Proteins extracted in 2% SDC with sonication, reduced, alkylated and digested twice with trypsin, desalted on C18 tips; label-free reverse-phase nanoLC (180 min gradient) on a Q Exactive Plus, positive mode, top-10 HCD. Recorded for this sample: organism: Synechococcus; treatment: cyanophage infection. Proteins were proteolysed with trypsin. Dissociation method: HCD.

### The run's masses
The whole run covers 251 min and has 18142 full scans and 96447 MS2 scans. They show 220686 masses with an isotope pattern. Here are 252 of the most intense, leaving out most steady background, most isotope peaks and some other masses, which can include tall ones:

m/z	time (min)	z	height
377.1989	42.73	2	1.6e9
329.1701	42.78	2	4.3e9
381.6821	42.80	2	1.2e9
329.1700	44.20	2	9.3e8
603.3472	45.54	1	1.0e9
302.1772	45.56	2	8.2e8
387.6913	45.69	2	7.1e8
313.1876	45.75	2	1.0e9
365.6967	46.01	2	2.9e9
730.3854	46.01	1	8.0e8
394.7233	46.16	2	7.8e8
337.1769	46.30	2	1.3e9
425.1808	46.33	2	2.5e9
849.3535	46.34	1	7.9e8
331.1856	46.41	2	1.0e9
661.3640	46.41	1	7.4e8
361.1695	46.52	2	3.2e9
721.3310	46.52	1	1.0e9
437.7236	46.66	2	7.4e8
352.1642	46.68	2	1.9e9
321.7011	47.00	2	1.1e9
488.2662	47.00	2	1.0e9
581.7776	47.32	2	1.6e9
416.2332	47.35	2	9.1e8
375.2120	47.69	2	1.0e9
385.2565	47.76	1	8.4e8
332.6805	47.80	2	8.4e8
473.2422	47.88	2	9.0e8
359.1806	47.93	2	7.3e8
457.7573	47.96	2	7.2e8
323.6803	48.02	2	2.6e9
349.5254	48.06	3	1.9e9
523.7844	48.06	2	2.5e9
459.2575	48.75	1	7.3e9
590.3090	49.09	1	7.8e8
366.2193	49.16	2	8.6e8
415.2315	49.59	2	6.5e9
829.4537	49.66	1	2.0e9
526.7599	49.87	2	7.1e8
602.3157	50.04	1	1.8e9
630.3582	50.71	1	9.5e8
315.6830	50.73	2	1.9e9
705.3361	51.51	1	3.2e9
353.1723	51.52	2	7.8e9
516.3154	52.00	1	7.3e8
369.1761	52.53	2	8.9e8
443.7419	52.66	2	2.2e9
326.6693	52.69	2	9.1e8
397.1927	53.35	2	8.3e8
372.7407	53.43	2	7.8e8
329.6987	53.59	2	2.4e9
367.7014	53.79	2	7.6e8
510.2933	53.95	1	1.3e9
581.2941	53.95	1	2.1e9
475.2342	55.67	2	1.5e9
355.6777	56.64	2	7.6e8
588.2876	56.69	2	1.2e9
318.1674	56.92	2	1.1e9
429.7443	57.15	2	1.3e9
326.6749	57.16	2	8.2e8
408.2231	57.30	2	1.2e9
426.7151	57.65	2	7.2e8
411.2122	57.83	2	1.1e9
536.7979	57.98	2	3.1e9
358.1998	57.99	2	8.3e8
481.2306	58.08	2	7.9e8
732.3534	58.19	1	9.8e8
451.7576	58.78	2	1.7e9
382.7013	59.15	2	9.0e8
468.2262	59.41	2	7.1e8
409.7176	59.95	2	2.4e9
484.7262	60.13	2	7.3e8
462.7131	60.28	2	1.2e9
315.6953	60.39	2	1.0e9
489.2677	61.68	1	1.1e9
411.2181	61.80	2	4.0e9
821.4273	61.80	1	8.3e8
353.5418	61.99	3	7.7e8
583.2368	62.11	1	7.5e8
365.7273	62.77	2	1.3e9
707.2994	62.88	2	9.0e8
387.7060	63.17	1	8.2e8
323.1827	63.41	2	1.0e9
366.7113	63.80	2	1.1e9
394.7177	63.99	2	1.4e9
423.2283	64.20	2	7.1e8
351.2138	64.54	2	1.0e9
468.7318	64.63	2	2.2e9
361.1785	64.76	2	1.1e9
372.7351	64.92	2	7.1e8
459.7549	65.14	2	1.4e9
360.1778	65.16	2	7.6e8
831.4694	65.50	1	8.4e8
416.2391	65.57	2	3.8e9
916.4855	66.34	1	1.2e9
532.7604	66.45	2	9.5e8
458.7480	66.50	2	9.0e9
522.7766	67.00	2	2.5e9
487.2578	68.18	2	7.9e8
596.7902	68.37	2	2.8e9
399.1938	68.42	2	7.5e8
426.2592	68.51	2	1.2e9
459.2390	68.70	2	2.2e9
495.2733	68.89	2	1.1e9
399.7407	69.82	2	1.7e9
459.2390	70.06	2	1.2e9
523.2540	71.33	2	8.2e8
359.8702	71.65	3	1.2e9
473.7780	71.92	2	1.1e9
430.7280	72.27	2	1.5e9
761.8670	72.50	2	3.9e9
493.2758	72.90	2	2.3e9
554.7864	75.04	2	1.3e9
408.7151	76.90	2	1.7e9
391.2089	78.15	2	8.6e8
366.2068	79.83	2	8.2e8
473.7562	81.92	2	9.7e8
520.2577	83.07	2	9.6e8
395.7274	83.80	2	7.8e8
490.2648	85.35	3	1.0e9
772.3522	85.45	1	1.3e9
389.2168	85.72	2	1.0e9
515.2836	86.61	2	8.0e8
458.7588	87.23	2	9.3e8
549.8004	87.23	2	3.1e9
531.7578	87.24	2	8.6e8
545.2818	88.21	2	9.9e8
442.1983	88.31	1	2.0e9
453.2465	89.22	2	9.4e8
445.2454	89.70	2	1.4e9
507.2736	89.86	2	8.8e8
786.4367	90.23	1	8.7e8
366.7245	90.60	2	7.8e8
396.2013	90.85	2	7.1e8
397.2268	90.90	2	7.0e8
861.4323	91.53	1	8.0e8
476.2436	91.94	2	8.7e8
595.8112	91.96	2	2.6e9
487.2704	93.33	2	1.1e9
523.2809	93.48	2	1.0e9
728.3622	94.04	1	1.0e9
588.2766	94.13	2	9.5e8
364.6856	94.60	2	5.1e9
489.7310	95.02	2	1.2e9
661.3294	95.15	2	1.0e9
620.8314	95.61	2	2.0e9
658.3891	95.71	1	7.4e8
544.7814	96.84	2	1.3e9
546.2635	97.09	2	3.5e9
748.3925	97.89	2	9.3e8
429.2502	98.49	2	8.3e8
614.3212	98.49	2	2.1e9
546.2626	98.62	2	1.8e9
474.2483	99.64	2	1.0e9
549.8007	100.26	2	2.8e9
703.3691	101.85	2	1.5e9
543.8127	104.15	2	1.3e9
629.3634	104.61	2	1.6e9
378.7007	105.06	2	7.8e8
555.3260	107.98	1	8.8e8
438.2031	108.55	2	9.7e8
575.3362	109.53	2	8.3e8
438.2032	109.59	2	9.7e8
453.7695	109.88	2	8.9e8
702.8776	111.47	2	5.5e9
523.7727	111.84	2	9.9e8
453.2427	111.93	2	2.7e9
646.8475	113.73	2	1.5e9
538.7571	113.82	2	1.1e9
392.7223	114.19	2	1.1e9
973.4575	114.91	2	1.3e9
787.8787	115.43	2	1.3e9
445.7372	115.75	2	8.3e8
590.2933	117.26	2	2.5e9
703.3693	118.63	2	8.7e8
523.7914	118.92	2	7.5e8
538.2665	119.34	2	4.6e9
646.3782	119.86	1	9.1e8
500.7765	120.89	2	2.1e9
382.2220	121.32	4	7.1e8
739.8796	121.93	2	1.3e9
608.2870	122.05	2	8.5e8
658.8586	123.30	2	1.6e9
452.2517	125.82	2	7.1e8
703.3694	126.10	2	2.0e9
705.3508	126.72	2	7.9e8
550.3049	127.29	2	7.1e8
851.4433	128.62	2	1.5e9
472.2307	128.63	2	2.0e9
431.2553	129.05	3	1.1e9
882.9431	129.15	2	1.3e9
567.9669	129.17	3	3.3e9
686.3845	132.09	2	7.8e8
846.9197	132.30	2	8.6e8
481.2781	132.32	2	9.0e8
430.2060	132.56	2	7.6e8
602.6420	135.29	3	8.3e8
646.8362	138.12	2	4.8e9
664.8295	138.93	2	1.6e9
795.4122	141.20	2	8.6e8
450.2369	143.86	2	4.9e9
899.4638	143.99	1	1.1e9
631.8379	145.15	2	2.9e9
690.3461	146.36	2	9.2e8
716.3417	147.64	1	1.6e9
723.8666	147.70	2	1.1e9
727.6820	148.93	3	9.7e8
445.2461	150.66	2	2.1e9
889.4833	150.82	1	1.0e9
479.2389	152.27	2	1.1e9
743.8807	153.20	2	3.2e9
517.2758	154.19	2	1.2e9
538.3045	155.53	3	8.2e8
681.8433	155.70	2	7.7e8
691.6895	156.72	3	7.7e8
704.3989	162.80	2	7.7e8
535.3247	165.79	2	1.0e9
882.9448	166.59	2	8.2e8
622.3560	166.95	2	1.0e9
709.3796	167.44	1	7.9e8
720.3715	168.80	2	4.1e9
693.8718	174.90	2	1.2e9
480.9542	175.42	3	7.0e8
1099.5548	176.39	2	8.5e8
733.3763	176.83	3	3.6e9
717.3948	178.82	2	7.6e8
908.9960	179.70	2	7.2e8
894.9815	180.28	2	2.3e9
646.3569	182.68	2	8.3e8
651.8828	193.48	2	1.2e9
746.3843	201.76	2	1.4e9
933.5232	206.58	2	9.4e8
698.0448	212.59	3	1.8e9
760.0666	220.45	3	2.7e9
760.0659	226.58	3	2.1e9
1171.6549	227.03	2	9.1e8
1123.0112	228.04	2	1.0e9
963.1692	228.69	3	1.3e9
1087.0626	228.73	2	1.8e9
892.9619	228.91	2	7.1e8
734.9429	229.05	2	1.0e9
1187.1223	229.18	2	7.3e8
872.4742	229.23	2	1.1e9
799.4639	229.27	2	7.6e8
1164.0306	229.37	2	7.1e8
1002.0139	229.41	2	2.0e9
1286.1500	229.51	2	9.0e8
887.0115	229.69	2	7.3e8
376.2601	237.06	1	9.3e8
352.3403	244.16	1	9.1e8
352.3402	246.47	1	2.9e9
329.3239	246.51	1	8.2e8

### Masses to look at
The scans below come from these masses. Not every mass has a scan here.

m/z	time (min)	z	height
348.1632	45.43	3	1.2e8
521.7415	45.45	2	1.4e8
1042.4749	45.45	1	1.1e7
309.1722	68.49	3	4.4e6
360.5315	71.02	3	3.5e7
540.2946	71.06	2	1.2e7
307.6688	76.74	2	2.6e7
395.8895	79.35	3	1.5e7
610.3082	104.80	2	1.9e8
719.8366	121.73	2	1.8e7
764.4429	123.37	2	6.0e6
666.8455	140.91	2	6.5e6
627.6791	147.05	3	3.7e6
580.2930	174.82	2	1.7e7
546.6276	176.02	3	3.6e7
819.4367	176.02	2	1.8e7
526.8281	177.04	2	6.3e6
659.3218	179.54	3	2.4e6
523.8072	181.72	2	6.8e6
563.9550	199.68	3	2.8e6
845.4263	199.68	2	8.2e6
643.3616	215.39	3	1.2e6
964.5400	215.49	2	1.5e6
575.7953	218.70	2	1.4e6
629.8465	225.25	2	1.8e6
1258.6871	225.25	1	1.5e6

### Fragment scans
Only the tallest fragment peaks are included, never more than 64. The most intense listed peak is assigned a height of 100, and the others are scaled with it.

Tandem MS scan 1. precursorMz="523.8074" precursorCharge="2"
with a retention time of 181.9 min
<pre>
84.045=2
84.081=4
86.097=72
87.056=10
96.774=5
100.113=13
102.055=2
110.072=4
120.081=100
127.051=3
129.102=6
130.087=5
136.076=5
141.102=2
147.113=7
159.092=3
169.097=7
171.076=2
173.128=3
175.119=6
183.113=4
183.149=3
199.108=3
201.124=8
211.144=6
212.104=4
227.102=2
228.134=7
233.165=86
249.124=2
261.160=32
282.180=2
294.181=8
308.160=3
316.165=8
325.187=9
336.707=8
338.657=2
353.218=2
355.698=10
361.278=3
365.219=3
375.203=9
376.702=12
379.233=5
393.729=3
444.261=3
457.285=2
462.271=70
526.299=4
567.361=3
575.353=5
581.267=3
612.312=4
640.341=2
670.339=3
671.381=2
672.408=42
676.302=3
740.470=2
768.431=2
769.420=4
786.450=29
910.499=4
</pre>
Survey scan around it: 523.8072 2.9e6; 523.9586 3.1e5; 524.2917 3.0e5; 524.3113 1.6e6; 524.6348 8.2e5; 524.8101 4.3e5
Top candidate: FLNPIPAFK (near certain, 99%)
Peak assignments:
| m/z | ion |
|---|---|
| 120.08 | Imm-F |
| 233.17 | a2 |
| 86.10 | Imm-L/I |
| 462.27 | y4 |
| 672.41 | y6 |
| 261.16 | b2 |
| 786.45 | y7 |
| 87.06 | Imm-N |
| 375.20 | b3 |
| 325.19 | internal LNP |
| 316.17 | internal PAF |
| 336.71 | y6²⁺ |
| 294.18 | y2 |
| 147.11 | y1 |
| 169.10 | internal PA |
| 228.13 | internal LN |
| 211.14 | internal PI |
| 129.10 | y1-H2O |
| 575.35 | y5 |
| 130.09 | y1-NH3 |
| 379.23 | internal PIPA |
| 769.42 | y7-NH3 |
| 212.10 | internal NP |
| 84.08 | Imm-K-NH3 |
| 526.30 | internal PIPAF |
| 183.15 | internal PI-CO |
| 444.26 | y4-H2O |
| 365.22 | y3 |
| 393.73 | y7²⁺ |
| 282.18 | internal IPA |
| 141.10 | internal PA-CO |

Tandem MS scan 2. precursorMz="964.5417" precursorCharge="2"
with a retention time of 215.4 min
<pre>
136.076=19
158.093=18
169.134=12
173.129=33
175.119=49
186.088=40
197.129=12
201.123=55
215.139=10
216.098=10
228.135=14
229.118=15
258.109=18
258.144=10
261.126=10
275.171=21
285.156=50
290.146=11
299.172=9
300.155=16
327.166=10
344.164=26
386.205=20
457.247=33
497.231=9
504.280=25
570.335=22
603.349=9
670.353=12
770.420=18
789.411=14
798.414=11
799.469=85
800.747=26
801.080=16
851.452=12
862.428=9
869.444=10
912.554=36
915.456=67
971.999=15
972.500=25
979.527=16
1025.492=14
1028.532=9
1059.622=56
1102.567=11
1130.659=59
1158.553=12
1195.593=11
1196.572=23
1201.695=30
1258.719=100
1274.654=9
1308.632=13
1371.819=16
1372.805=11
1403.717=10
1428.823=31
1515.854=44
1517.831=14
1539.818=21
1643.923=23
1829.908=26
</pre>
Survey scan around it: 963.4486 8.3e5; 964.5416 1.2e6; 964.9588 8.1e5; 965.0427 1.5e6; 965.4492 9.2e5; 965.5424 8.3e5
Top candidate: NAVQSGLGAAFLPVVSIER (very likely, 90%)
Peak assignments:
| m/z | ion |
|---|---|
| 1258.72 | y12 |
| 799.47 | y7 |
| 1130.66 | y10 |
| 1059.62 | y9 |
| 201.12 | internal SI |
| 285.16 | b3 |
| 175.12 | y1 |
| 1515.85 | y15 |
| 186.09 | b2 |
| 912.55 | y8 |
| 173.13 | internal SI-CO |
| 1428.82 | y14 |
| 1201.70 | y11 |
| 504.28 | y4 |
| 1643.92 | y16 |
| 386.21 | internal AVQS |
| 158.09 | a2 |
| 770.42 | a9 |
| 228.14 | internal VQ |
| 169.13 | internal PV-CO |
| 197.13 | internal PV |
| 670.35 | b7 |
| 798.41 | b9 |
| 216.10 | internal QS |
| 258.14 | internal SGL |
| 869.44 | b10 |
| 603.35 | y5 |
| 299.17 | internal AVQ |

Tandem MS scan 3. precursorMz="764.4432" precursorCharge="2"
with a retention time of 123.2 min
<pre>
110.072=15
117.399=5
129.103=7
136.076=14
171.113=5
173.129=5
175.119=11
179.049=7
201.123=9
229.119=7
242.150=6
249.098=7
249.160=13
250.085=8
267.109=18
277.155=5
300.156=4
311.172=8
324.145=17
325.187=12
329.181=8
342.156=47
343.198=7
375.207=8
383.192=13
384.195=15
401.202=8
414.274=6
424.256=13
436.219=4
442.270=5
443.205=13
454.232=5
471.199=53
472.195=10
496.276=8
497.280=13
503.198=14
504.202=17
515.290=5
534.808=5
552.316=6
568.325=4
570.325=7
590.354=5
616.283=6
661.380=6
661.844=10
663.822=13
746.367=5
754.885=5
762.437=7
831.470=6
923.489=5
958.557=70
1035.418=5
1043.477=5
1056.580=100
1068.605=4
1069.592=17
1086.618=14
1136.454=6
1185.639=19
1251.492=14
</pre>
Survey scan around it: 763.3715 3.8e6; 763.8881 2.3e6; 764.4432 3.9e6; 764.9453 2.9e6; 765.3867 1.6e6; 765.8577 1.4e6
Top candidate: LGATVQPVTAGTATLK (near certain, 99%)
Peak assignments:
| m/z | ion |
|---|---|
| 958.56 | y10 |
| 1069.59 | y11-NH3 |
| 1086.62 | y11 |
| 424.26 | b5-H2O |
| 325.19 | b4-H2O |
| 329.18 | internal TVQ |
| 311.17 | internal TVQ-H2O |
| 343.20 | b4 |
| 129.10 | y1-H2O |
| 570.33 | b6 |
| 762.44 | y8 |
| 414.27 | y4-H2O |
| 242.15 | b3 |
| 552.32 | b6-H2O |
| 171.11 | b2 |
| 534.81 | y11-H2O²⁺ |
| 442.27 | b5 |
| 590.35 | y6 |
| 1068.61 | y11-H2O |

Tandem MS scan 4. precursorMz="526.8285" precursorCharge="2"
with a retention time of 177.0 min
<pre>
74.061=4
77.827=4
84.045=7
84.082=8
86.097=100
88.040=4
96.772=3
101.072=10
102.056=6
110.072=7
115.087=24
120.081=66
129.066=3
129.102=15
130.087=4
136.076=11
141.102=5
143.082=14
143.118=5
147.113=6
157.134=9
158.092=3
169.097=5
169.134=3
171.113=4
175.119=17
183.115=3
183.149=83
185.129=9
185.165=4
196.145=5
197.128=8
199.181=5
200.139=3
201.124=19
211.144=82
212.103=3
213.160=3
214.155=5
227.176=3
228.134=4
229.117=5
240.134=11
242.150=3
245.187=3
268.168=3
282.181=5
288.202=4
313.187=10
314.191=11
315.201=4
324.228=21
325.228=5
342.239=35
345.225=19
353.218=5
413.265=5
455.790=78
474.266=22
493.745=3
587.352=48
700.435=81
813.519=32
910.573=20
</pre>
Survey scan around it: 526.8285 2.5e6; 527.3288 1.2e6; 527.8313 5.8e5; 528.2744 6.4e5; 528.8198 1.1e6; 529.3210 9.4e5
Top candidate: AAPLLLEGLR (near certain, 99%)
Peak assignments:
| m/z | ion |
|---|---|
| 86.10 | Imm-L/I |
| 183.15 | internal PL-CO |
| 211.14 | internal PL |
| 700.44 | y6 |
| 455.79 | y8²⁺ |
| 587.35 | y5 |
| 813.52 | y7 |
| 115.09 | a2 |
| 474.27 | y4 |
| 324.23 | internal PLL |
| 910.57 | y8 |
| 345.23 | y3 |
| 175.12 | y1 |
| 143.08 | b2 |
| 240.13 | b3 |
| 84.05 | Imm-E-H2O |
| 102.06 | Imm-E |
| 353.22 | b4 |
| 282.18 | internal APL |
| 169.10 | internal AP |
| 143.12 | internal GL-CO |
| 199.18 | internal LL-CO |
| 141.10 | internal AP-CO |
| 288.20 | y2 |
| 171.11 | internal GL |
| 227.18 | internal LL |
| 158.09 | y1-NH3 |

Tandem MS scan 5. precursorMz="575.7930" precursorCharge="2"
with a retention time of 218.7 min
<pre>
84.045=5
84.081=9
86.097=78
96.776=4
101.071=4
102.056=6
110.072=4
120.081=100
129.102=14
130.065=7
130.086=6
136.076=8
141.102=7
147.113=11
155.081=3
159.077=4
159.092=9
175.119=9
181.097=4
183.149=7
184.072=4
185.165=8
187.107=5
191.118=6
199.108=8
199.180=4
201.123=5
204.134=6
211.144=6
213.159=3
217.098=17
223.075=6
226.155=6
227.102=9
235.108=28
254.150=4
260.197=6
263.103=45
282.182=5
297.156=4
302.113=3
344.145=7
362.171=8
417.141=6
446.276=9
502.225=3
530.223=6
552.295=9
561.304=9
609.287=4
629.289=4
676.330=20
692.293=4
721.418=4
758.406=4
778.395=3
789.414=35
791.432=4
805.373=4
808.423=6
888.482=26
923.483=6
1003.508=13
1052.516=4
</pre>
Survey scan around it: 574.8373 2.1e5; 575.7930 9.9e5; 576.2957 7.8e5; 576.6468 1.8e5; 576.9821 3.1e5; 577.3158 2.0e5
Top candidate: FDVLDDWLK (near certain, 99%)
Peak assignments:
| m/z | ion |
|---|---|
| 120.08 | Imm-F |
| 86.10 | Imm-L/I |
| 263.10 | b2 |
| 789.41 | y6 |
| 235.11 | a2 |
| 888.48 | y7 |
| 676.33 | y5 |
| 129.10 | y1-H2O |
| 1003.51 | y8 |
| 147.11 | y1 |
| 561.30 | y4 |
| 84.08 | Imm-K-NH3 |
| 446.28 | y3 |
| 159.09 | Imm-W |
| 362.17 | b3 |
| 185.17 | internal VL-CO |
| 344.15 | internal LDD |
| 130.09 | y1-NH3 |
| 260.20 | y2 |
| 417.14 | internal DDW |
| 530.22 | internal LDDW |
| 213.16 | internal VL |
| 302.11 | internal DW |

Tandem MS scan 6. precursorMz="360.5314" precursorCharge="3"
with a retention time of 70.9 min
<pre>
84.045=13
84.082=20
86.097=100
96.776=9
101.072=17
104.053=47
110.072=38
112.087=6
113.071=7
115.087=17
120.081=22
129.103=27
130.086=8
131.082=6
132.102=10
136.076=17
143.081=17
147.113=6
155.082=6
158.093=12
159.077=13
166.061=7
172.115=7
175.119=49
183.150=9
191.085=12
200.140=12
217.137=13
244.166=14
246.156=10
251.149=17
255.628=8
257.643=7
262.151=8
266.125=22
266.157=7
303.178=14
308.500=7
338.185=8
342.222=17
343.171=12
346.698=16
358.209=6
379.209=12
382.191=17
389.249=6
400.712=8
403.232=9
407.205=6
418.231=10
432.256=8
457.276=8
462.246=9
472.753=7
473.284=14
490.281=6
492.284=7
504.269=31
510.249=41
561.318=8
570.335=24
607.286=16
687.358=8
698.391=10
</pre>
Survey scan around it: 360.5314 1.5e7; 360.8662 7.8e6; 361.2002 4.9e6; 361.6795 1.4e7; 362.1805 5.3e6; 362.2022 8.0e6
Top candidate: MIHQPLGGAR (near certain, 99%)
Peak assignments:
| m/z | ion |
|---|---|
| 86.10 | Imm-L/I |
| 175.12 | y1 |
| 104.05 | Imm-M |
| 510.25 | b4 |
| 110.07 | Imm-H |
| 570.34 | y6 |
| 266.13 | internal HQ |
| 251.15 | internal IH |
| 382.19 | b3 |
| 101.07 | Imm-Q |
| 473.28 | y5 |
| 303.18 | y3 |
| 84.05 | Imm-Q-NH3 |
| 217.14 | a2 |
| 379.21 | internal IHQ |
| 343.17 | y4-NH3 |
| 158.09 | y1-NH3 |
| 698.39 | y7 |
| 246.16 | y2 |
| 418.23 | y8²⁺ |
| 255.63 | b4²⁺ |
| 112.09 | Imm-R-NH3 |

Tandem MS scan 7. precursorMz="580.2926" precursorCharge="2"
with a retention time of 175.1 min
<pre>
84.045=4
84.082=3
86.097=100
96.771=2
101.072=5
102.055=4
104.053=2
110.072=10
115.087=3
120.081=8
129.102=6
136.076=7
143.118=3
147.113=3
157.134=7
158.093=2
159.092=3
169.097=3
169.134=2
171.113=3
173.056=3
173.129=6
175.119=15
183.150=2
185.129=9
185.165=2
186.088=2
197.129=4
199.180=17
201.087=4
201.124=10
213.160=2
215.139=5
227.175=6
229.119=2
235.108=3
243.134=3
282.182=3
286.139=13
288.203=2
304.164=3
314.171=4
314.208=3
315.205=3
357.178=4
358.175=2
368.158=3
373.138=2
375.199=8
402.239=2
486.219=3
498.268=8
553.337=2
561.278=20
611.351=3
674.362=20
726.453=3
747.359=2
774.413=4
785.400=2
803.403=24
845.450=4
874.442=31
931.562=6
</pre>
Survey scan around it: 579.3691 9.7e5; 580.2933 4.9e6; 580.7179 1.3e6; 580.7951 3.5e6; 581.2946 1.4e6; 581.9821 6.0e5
Top candidate: GDIAELWAQ[Deamidated]R (near certain, 99%)
Peak assignments:
| m/z | ion |
|---|---|
| 86.10 | Imm-L/I |
| 874.44 | y7 |
| 803.40 | y6 |
| 561.28 | y4 |
| 674.36 | y5 |
| 175.12 | y1 |
| 286.14 | b3 |
| 201.12 | internal DI-CO |
| 185.13 | internal IA |
| 375.20 | y3 |
| 157.13 | internal IA-CO |
| 215.14 | internal EL-CO |
| 102.06 | Imm-E |
| 201.09 | internal AE |
| 84.05 | Imm-E-H2O |
| 357.18 | b4 |
| 314.17 | internal IAE |
| 243.13 | internal EL |
| 304.16 | y2 |
| 486.22 | b5 |
| 159.09 | Imm-W |
| 173.06 | b2 |
| 785.40 | y6-H2O |
| 158.09 | y1-NH3 |
| 229.12 | internal DI |
| 358.18 | y3-NH3 |

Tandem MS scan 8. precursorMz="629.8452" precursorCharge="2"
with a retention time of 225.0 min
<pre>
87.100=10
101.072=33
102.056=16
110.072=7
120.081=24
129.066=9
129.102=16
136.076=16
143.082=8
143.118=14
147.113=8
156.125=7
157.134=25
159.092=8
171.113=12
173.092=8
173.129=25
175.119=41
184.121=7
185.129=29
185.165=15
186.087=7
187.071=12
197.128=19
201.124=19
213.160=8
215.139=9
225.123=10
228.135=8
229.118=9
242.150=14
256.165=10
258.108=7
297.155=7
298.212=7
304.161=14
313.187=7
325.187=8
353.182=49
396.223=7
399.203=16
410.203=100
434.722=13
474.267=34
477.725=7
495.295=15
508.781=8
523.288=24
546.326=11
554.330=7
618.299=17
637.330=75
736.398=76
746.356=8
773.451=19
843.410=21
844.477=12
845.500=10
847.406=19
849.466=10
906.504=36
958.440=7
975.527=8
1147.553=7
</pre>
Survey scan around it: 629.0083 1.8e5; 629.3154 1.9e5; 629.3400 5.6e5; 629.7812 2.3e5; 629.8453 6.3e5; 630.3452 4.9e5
Top candidate: [Gln->pyro-Glu]-QLQGLVYGLER (near certain, 99%)
Peak assignments:
| m/z | ion |
|---|---|
| 410.20 | b4 |
| 736.40 | y6 |
| 637.33 | y5 |
| 353.18 | b3 |
| 175.12 | y1 |
| 906.50 | y8 |
| 474.27 | y4 |
| 101.07 | Imm-Q |
| 523.29 | b5 |
| 197.13 | a2 |
| 136.08 | Imm-Y |
| 102.06 | Imm-E |
| 185.17 | internal LV-CO |
| 495.30 | a5 |
| 242.15 | internal LQ |
| 143.12 | internal GL-CO |
| 304.16 | y2 |
| 171.11 | internal GL |
| 225.12 | b2 |
| 325.19 | a3 |
| 508.78 | y9-H2O²⁺ |
| 213.16 | internal LV |
| 186.09 | internal QG |

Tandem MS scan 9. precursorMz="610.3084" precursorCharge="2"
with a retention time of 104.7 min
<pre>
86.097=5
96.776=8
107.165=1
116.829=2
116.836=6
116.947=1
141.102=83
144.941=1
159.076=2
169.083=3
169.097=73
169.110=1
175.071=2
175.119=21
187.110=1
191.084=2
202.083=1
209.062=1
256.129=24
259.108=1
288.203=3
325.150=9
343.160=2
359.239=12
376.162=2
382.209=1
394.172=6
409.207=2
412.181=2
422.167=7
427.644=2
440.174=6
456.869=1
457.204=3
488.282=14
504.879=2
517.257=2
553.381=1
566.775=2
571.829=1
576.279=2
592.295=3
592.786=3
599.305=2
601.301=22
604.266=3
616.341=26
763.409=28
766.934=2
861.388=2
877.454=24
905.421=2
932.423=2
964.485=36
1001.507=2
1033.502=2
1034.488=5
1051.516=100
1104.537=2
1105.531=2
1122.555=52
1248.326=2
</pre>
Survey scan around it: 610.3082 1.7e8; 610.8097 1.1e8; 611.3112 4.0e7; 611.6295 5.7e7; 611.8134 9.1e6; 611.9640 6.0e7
Top candidate: PASSNFQEAIR (near certain, 99%)
Peak assignments:
| m/z | ion |
|---|---|
| 1051.52 | y9 |
| 141.10 | a2 |
| 169.10 | b2 |
| 1122.56 | y10 |
| 964.49 | y8 |
| 763.41 | y6 |
| 616.34 | y5 |
| 877.45 | y7 |
| 256.13 | b3 |
| 601.30 | p-H2O²⁺ |
| 175.12 | y1 |
| 488.28 | y4 |
| 359.24 | y3 |
| 325.15 | b4-H2O |
| 440.17 | b5-NH3 |
| 86.10 | Imm-L/I |
| 1034.49 | y9-NH3 |
| 288.20 | y2 |
| 604.27 | b6 |
| 457.20 | b5 |
| 159.08 | internal AS |
| 1105.53 | y10-NH3 |
| 1033.50 | y9-H2O |
| 517.26 | y9-H2O²⁺ |
| 343.16 | b4 |
| 175.07 | internal SS |
| 576.28 | a6 |
| 1104.54 | y10-H2O |
| 382.21 | y6²⁺ |
| 202.08 | internal SN |

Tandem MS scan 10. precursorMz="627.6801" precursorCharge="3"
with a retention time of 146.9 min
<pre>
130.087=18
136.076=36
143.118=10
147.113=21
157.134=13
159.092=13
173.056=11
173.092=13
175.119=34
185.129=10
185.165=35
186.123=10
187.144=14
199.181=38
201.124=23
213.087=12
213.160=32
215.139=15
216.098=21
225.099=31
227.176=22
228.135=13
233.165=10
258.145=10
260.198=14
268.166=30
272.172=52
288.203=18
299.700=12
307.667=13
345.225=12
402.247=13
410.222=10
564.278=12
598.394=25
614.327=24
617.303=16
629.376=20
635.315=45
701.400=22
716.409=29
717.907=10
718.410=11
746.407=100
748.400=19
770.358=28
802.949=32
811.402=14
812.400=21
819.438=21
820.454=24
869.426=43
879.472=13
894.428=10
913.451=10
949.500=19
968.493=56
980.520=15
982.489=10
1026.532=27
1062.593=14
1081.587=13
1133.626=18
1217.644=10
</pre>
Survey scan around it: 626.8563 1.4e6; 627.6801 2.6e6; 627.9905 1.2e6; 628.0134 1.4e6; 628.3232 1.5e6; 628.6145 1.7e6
Top candidate: HSPELAIALETW[Oxidation]KEIK (likely, 70%)
Peak assignments:
| m/z | ion |
|---|---|
| 635.32 | b6 |
| 225.10 | b2 |
| 820.45 | y6 |
| 701.40 | y5-H2O |
| 819.44 | b8 |
| 147.11 | y1 |
| 949.50 | y7 |
| 748.40 | b7 |
| 1133.63 | y9 |
| 130.09 | y1-NH3 |
| 617.30 | b6-H2O |
| 1062.59 | y8 |
| 260.20 | y2 |
| 159.09 | Imm-W |
| 564.28 | b5 |
| 410.22 | b8²⁺ |

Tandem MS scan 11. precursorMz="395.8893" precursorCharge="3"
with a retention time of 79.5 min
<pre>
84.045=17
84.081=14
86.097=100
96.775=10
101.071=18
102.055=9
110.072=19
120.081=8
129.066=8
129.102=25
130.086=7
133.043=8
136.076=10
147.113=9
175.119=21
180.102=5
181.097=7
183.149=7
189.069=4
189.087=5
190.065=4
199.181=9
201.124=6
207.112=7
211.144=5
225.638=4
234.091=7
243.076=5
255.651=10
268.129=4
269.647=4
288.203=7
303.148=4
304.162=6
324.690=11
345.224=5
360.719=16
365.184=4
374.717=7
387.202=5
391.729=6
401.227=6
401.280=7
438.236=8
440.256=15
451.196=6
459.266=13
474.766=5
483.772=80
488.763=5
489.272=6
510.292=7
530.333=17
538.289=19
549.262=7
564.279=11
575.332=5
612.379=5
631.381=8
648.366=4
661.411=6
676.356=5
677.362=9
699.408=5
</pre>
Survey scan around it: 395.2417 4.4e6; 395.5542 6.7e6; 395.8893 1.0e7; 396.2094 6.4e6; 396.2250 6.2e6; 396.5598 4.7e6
Top candidate: unidentified

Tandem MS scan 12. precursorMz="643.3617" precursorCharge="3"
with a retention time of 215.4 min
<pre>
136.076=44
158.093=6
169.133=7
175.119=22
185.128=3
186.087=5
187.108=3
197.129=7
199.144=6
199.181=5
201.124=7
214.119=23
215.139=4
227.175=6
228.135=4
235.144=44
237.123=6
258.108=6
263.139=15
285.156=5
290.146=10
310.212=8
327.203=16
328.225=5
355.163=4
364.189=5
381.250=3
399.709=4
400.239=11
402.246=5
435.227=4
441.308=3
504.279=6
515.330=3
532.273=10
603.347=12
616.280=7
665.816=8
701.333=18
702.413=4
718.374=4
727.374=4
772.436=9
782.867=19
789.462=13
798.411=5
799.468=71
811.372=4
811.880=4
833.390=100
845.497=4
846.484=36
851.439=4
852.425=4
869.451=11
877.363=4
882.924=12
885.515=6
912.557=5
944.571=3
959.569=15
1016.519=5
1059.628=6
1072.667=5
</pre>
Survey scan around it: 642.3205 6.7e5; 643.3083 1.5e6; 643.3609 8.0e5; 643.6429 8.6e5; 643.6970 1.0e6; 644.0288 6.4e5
Same neutral mass as scan 2, at another charge and at about the same time. The peaks in common include that scan's b9, b10, y1, y4, y5, y7, y8 and y9.
Top candidate: NAVQSGLGAAFLPVVSIER (near certain, 99%)
Peak assignments:
| m/z | ion |
|---|---|
| 799.47 | y7 |
| 175.12 | y1 |
| 603.35 | y5 |
| 400.24 | y7²⁺ |
| 869.45 | b10 |
| 310.21 | internal LPV |
| 504.28 | y4 |
| 1059.63 | y9 |
| 158.09 | a2 |
| 1016.52 | b11 |
| 798.41 | b9 |
| 285.16 | b3 |
| 912.56 | y8 |
| 186.09 | b2 |
| 852.43 | b10-NH3 |
| 727.37 | b8 |
| 702.41 | y6 |
| 228.14 | internal GLG |
| 851.44 | b10-H2O |
Probably mixed in: VNLLGPSLLGFR, 2+, precursor 643.39. Ions: b2 214.12, b3 327.20, y7 789.46, y8 846.48, y9 959.57

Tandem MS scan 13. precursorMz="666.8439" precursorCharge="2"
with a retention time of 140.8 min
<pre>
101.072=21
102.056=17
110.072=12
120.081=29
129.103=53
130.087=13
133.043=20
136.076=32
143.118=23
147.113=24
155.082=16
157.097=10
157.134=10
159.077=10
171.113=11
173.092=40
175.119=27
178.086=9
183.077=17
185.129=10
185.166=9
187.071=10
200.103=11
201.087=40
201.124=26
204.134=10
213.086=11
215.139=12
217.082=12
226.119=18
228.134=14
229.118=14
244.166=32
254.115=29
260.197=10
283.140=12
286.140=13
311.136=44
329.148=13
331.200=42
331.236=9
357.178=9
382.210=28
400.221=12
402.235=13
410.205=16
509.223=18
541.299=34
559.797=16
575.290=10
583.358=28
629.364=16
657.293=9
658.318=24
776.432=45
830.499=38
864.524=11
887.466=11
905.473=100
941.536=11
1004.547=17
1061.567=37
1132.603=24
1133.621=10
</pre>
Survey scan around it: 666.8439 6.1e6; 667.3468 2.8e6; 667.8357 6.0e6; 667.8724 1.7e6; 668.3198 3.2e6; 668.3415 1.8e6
Top candidate: unassigned

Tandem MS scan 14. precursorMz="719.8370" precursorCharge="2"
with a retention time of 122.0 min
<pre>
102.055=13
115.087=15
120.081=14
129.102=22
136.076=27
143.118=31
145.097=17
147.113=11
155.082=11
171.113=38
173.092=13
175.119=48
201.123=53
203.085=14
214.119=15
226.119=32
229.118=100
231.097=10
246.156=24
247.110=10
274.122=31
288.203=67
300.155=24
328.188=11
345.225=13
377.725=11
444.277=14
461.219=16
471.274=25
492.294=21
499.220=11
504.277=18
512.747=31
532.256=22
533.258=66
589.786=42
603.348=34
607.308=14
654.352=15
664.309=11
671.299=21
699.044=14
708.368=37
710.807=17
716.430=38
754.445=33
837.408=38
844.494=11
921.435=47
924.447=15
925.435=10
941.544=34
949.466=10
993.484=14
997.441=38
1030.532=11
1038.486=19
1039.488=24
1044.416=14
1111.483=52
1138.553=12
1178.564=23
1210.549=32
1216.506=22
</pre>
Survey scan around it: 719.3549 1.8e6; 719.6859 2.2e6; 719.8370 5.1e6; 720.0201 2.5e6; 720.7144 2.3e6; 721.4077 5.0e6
Top candidate: VEVNC[Carbamidomethyl]ETDFVAR (near certain, 99%)
Peak assignments:
| m/z | ion |
|---|---|
| 229.12 | b2 |
| 201.12 | a2 |
| 1111.48 | y9 |
| 175.12 | y1 |
| 997.44 | y8 |
| 837.41 | y7 |
| 708.37 | y6 |
| 1210.55 | y10 |
| 246.16 | y2 |
| 492.29 | y4 |
| 120.08 | Imm-F |
| 345.23 | y3 |
| 102.06 | Imm-E |
| 499.22 | y8²⁺ |
| 328.19 | b3 |

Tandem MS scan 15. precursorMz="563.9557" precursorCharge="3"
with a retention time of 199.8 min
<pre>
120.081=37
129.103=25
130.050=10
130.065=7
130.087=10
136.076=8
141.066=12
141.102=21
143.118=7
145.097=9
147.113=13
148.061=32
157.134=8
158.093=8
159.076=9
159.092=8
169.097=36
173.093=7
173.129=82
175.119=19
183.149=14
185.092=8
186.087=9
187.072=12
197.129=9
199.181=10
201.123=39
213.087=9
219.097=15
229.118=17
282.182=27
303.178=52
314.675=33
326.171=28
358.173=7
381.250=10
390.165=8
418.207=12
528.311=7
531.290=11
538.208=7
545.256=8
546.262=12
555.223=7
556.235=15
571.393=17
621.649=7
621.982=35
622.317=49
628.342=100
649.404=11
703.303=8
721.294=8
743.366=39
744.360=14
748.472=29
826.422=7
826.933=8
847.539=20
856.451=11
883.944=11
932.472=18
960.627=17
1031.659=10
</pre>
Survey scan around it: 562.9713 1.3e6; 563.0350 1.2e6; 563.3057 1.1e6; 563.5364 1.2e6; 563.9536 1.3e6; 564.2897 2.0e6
Top candidate: TANAFSELIDPLDQR (very likely, 95%)
Peak assignments:
| m/z | ion |
|---|---|
| 628.34 | y5 |
| 303.18 | y2 |
| 743.37 | y6 |
| 120.08 | Imm-F |
| 314.68 | y5²⁺ |
| 326.17 | internal IDP |
| 175.12 | y1 |
| 418.21 | y3 |
| 531.29 | y4 |
| 856.45 | y7 |
| 145.10 | a2 |
| 703.30 | b7-H2O |
| 158.09 | y1-NH3 |
| 358.17 | b4 |
| 173.09 | b2 |

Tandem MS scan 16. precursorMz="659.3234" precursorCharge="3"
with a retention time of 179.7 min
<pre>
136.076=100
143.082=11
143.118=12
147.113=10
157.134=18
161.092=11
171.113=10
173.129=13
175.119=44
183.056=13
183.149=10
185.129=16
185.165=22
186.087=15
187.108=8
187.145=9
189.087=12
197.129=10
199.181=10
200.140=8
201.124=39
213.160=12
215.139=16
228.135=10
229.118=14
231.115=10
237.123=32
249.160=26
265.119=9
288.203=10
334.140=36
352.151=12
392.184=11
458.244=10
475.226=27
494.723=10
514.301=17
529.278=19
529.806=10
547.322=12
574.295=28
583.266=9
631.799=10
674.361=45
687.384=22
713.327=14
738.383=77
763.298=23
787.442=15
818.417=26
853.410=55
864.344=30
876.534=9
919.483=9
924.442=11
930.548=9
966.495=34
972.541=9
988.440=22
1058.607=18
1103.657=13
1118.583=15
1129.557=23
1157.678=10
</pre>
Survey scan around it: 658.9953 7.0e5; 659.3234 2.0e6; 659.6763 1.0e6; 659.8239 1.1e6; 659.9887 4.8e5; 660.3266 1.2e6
Top candidate: none found

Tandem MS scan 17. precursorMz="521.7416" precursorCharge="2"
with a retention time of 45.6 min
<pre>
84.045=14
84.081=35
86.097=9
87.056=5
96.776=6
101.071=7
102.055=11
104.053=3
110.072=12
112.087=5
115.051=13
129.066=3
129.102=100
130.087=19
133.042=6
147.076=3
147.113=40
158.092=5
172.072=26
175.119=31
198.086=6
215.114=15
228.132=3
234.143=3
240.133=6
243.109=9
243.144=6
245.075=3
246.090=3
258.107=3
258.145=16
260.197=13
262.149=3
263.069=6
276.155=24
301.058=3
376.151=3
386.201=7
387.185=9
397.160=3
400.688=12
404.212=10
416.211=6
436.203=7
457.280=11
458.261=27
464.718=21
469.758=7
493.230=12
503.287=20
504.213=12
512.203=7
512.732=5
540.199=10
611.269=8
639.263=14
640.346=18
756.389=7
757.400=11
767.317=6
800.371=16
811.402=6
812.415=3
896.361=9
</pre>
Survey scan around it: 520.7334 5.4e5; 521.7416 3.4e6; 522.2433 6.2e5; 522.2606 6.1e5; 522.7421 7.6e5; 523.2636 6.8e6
Top candidate: GGGAC[Carbamidomethyl]HVQEK (near certain, 99%)
Peak assignments:
| m/z | ion |
|---|---|
| 129.10 | y1-H2O |
| 147.11 | y1 |
| 84.08 | Imm-K-NH3 |
| 172.07 | b3 |
| 276.16 | y2 |
| 464.72 | y8²⁺ |
| 503.29 | y4 |
| 130.09 | y1-NH3 |
| 640.35 | y5 |
| 800.37 | y6 |
| 258.15 | y2-H2O |
| 215.11 | a4 |
| 84.05 | Imm-E-H2O |
| 639.26 | b7 |
| 115.05 | b2 |
| 493.23 | y9²⁺ |
| 400.69 | y6²⁺ |
| 110.07 | Imm-H |
| 102.06 | Imm-E |
| 540.20 | b6 |
| 404.21 | y3 |
| 387.19 | y3-NH3 |
| 896.36 | b9 |
| 243.11 | b4 |
| 611.27 | a7 |
| 386.20 | y3-H2O |
| 436.20 | y7²⁺ |
| 101.07 | Imm-Q |
| 512.20 | a6 |
| 133.04 | Imm-C(cam) |
| 767.32 | b8 |
| 512.73 | p-H2O²⁺ |
| 87.06 | a2 |
| 129.07 | internal GA |
| 258.11 | internal QE |
| 228.13 | internal VQ |

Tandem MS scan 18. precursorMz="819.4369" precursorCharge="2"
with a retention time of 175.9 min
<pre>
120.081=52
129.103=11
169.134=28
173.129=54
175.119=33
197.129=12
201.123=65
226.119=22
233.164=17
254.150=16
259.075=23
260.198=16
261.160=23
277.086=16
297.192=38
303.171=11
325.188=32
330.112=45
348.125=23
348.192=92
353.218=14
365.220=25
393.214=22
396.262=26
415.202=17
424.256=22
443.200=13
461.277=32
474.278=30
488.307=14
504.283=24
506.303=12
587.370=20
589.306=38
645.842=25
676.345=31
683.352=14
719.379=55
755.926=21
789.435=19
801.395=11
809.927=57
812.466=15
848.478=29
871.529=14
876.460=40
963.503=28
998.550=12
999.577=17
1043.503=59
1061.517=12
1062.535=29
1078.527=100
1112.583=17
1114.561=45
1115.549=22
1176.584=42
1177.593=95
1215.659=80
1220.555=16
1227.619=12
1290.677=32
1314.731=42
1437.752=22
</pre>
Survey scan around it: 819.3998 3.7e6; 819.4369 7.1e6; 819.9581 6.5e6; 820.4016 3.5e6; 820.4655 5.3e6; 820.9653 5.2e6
Top candidate: SIFLVDDNFIGNKR (near certain, 99%)
Peak assignments:
| m/z | ion |
|---|---|
| 1078.53 | y9 |
| 1177.59 | y10 |
| 348.19 | b3 |
| 201.12 | b2 |
| 719.38 | y12²⁺ |
| 173.13 | a2 |
| 120.08 | Imm-F |
| 589.31 | y10²⁺ |
| 175.12 | y1 |
| 461.28 | b4 |
| 1290.68 | y11 |
| 474.28 | y4 |
| 848.48 | y7 |
| 963.50 | y8 |
| 645.84 | y11²⁺ |
| 261.16 | internal IF |
| 1437.75 | y12 |
| 587.37 | y5 |
| 233.16 | internal IF-CO |

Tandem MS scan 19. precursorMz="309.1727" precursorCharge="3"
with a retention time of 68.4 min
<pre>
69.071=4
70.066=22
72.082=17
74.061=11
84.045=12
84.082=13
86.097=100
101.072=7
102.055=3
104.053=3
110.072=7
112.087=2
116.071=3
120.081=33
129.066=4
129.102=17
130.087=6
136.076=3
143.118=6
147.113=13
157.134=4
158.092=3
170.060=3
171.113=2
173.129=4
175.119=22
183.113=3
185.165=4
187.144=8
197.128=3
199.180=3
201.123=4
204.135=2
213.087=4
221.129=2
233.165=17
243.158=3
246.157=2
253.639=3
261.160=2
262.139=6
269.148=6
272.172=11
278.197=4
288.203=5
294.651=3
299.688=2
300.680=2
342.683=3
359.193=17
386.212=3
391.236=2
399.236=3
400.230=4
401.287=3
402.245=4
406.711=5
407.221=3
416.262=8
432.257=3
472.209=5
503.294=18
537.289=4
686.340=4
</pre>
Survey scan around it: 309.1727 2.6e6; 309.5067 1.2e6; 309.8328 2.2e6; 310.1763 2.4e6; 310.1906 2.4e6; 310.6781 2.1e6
Top candidate: IGAFHQPR (near certain, 98%)
Peak assignments:
| m/z | ion |
|---|---|
| 86.10 | Imm-L/I |
| 120.08 | Imm-F |
| 175.12 | y1 |
| 70.07 | Imm-P |
| 84.05 | Imm-Q-NH3 |
| 272.17 | y2 |
| 101.07 | Imm-Q |
| 110.07 | Imm-H |
| 143.12 | a2 |
| 269.15 | y4²⁺ |
| 406.71 | y7²⁺ |
| 537.29 | y4 |
| 129.07 | internal GA |
| 400.23 | y3 |
| 342.68 | y5²⁺ |
| 158.09 | y1-NH3 |
| 112.09 | Imm-R-NH3 |
| 171.11 | b2 |

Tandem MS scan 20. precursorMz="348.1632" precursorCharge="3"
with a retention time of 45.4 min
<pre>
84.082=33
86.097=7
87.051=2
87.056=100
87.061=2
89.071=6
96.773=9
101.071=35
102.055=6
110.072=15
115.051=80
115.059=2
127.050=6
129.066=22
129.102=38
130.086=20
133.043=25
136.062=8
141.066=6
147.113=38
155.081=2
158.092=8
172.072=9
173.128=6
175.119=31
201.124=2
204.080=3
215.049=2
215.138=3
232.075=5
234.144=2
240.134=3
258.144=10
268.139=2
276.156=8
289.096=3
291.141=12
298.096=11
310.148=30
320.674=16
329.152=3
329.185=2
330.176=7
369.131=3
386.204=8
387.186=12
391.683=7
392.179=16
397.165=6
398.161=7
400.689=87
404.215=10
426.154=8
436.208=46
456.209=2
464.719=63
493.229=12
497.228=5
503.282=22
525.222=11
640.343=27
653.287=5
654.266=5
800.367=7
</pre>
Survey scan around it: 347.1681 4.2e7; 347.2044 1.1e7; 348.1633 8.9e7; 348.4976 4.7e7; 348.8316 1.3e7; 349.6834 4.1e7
Same neutral mass as scan 17, at another charge and at about the same time. Recurring here: that scan's y3, y4, y5, y6, y6²⁺, y7²⁺, y8²⁺ and y9²⁺.
Top candidate: GGGAC[Carbamidomethyl]HVQEK (near certain, 99%)
Peak assignments:
| m/z | ion |
|---|---|
| 87.06 | a2 |
| 400.69 | y6²⁺ |
| 115.05 | b2 |
| 464.72 | y8²⁺ |
| 436.21 | y7²⁺ |
| 147.11 | y1 |
| 129.10 | y1-H2O |
| 101.07 | Imm-Q |
| 84.08 | Imm-K-NH3 |
| 310.15 | y8³⁺ |
| 640.34 | y5 |
| 133.04 | Imm-C(cam) |
| 503.28 | y4 |
| 129.07 | internal GA |
| 130.09 | y1-NH3 |
| 320.67 | y5²⁺ |
| 392.18 | y6-NH3²⁺ |
| 110.07 | Imm-H |
| 291.14 | y7³⁺ |
| 387.19 | y3-NH3 |
| 493.23 | y9²⁺ |
| 298.10 | internal C[Carbamidomethyl]H |
| 525.22 | internal C[Carbamidomethyl]HVQ |
| 404.22 | y3 |
| 258.14 | y2-H2O |
| 172.07 | b3 |
| 426.15 | internal GAC[Carbamidomethyl]H |
| 276.16 | y2 |
| 386.20 | y3-H2O |
| 800.37 | y6 |
| 391.68 | y6-H2O²⁺ |
| 102.06 | Imm-E |
| 397.17 | internal C[Carbamidomethyl]HV |
| 232.08 | internal AC[Carbamidomethyl] |
| 204.08 | internal AC[Carbamidomethyl]-CO |
| 369.13 | internal AC[Carbamidomethyl]H |
| 289.10 | internal GAC[Carbamidomethyl] |
| 456.21 | y8-NH3²⁺ |

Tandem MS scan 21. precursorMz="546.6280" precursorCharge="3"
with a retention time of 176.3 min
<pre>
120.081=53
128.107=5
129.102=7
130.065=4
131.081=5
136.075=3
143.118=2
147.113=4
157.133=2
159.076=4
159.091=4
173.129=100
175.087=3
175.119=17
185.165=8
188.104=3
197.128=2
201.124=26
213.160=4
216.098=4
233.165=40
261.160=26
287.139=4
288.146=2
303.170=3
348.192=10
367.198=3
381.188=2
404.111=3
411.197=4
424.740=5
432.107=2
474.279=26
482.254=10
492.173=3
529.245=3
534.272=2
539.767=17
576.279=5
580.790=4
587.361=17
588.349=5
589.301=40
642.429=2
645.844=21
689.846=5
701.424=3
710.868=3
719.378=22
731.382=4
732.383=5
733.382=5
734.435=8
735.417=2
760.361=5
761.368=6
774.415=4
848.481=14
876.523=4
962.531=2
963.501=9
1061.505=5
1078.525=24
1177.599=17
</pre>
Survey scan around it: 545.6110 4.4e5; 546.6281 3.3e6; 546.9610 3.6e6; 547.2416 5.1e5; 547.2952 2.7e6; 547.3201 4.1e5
The same neutral mass as scan 18, at another charge and at about the same time. Recurring here: scan 18's y5, y7, y8, y9, y10, y10²⁺, y11²⁺ and y12²⁺.
Top candidate: SIFLVDDNFIGNKR (near certain, 99%)
Peak assignments:
| m/z | ion |
|---|---|
| 173.13 | a2 |
| 120.08 | Imm-F |
| 233.17 | internal IF-CO |
| 589.30 | y10²⁺ |
| 474.28 | y4 |
| 201.12 | b2 |
| 261.16 | internal IF |
| 1078.53 | y9 |
| 719.38 | y12²⁺ |
| 645.84 | y11²⁺ |
| 1177.60 | y10 |
| 587.36 | y5 |
| 175.12 | y1 |
| 539.77 | y9²⁺ |
| 848.48 | y7 |
| 482.25 | y8²⁺ |
| 348.19 | b3 |
| 963.50 | y8 |
| 185.17 | internal LV-CO |
| 734.44 | y6 |
| 424.74 | y7²⁺ |
| 1061.51 | y9-NH3 |
| 732.38 | b13²⁺ |
| 580.79 | y10-NH3²⁺ |
| 213.16 | internal LV |
| 492.17 | internal DDNF |
| 710.87 | y12-NH3²⁺ |

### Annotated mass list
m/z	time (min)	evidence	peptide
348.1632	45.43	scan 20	GGGAC[Carbamidomethyl]HVQEK
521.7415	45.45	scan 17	GGGAC[Carbamidomethyl]HVQEK
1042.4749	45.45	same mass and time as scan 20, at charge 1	GGGAC[Carbamidomethyl]HVQEK
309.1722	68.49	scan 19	IGAFHQPR
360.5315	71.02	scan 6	MIHQPLGGAR
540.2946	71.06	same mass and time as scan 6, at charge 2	MIHQPLGGAR
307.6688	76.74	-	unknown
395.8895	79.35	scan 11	unknown
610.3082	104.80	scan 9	PASSNFQEAIR
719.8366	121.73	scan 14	VEVNC[Carbamidomethyl]ETDFVAR
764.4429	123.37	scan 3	LGATVQPVTAGTATLK
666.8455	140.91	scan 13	unknown
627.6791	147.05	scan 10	HSPELAIALETW[Oxidation]KEIK (uncertain)
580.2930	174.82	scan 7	GDIAELWAQ[Deamidated]R
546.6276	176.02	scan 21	SIFLVDDNFIGNKR
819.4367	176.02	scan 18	SIFLVDDNFIGNKR
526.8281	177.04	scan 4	AAPLLLEGLR
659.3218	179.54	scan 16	unknown
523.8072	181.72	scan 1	FLNPIPAFK
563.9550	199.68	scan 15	TANAFSELIDPLDQR
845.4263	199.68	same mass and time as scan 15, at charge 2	TANAFSELIDPLDQR
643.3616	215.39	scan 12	NAVQSGLGAAFLPVVSIER
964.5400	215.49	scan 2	NAVQSGLGAAFLPVVSIER
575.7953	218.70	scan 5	FDVLDDWLK
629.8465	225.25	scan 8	[Gln->pyro-Glu]-QLQGLVYGLER
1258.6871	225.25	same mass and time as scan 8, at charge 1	[Gln->pyro-Glu]-QLQGLVYGLER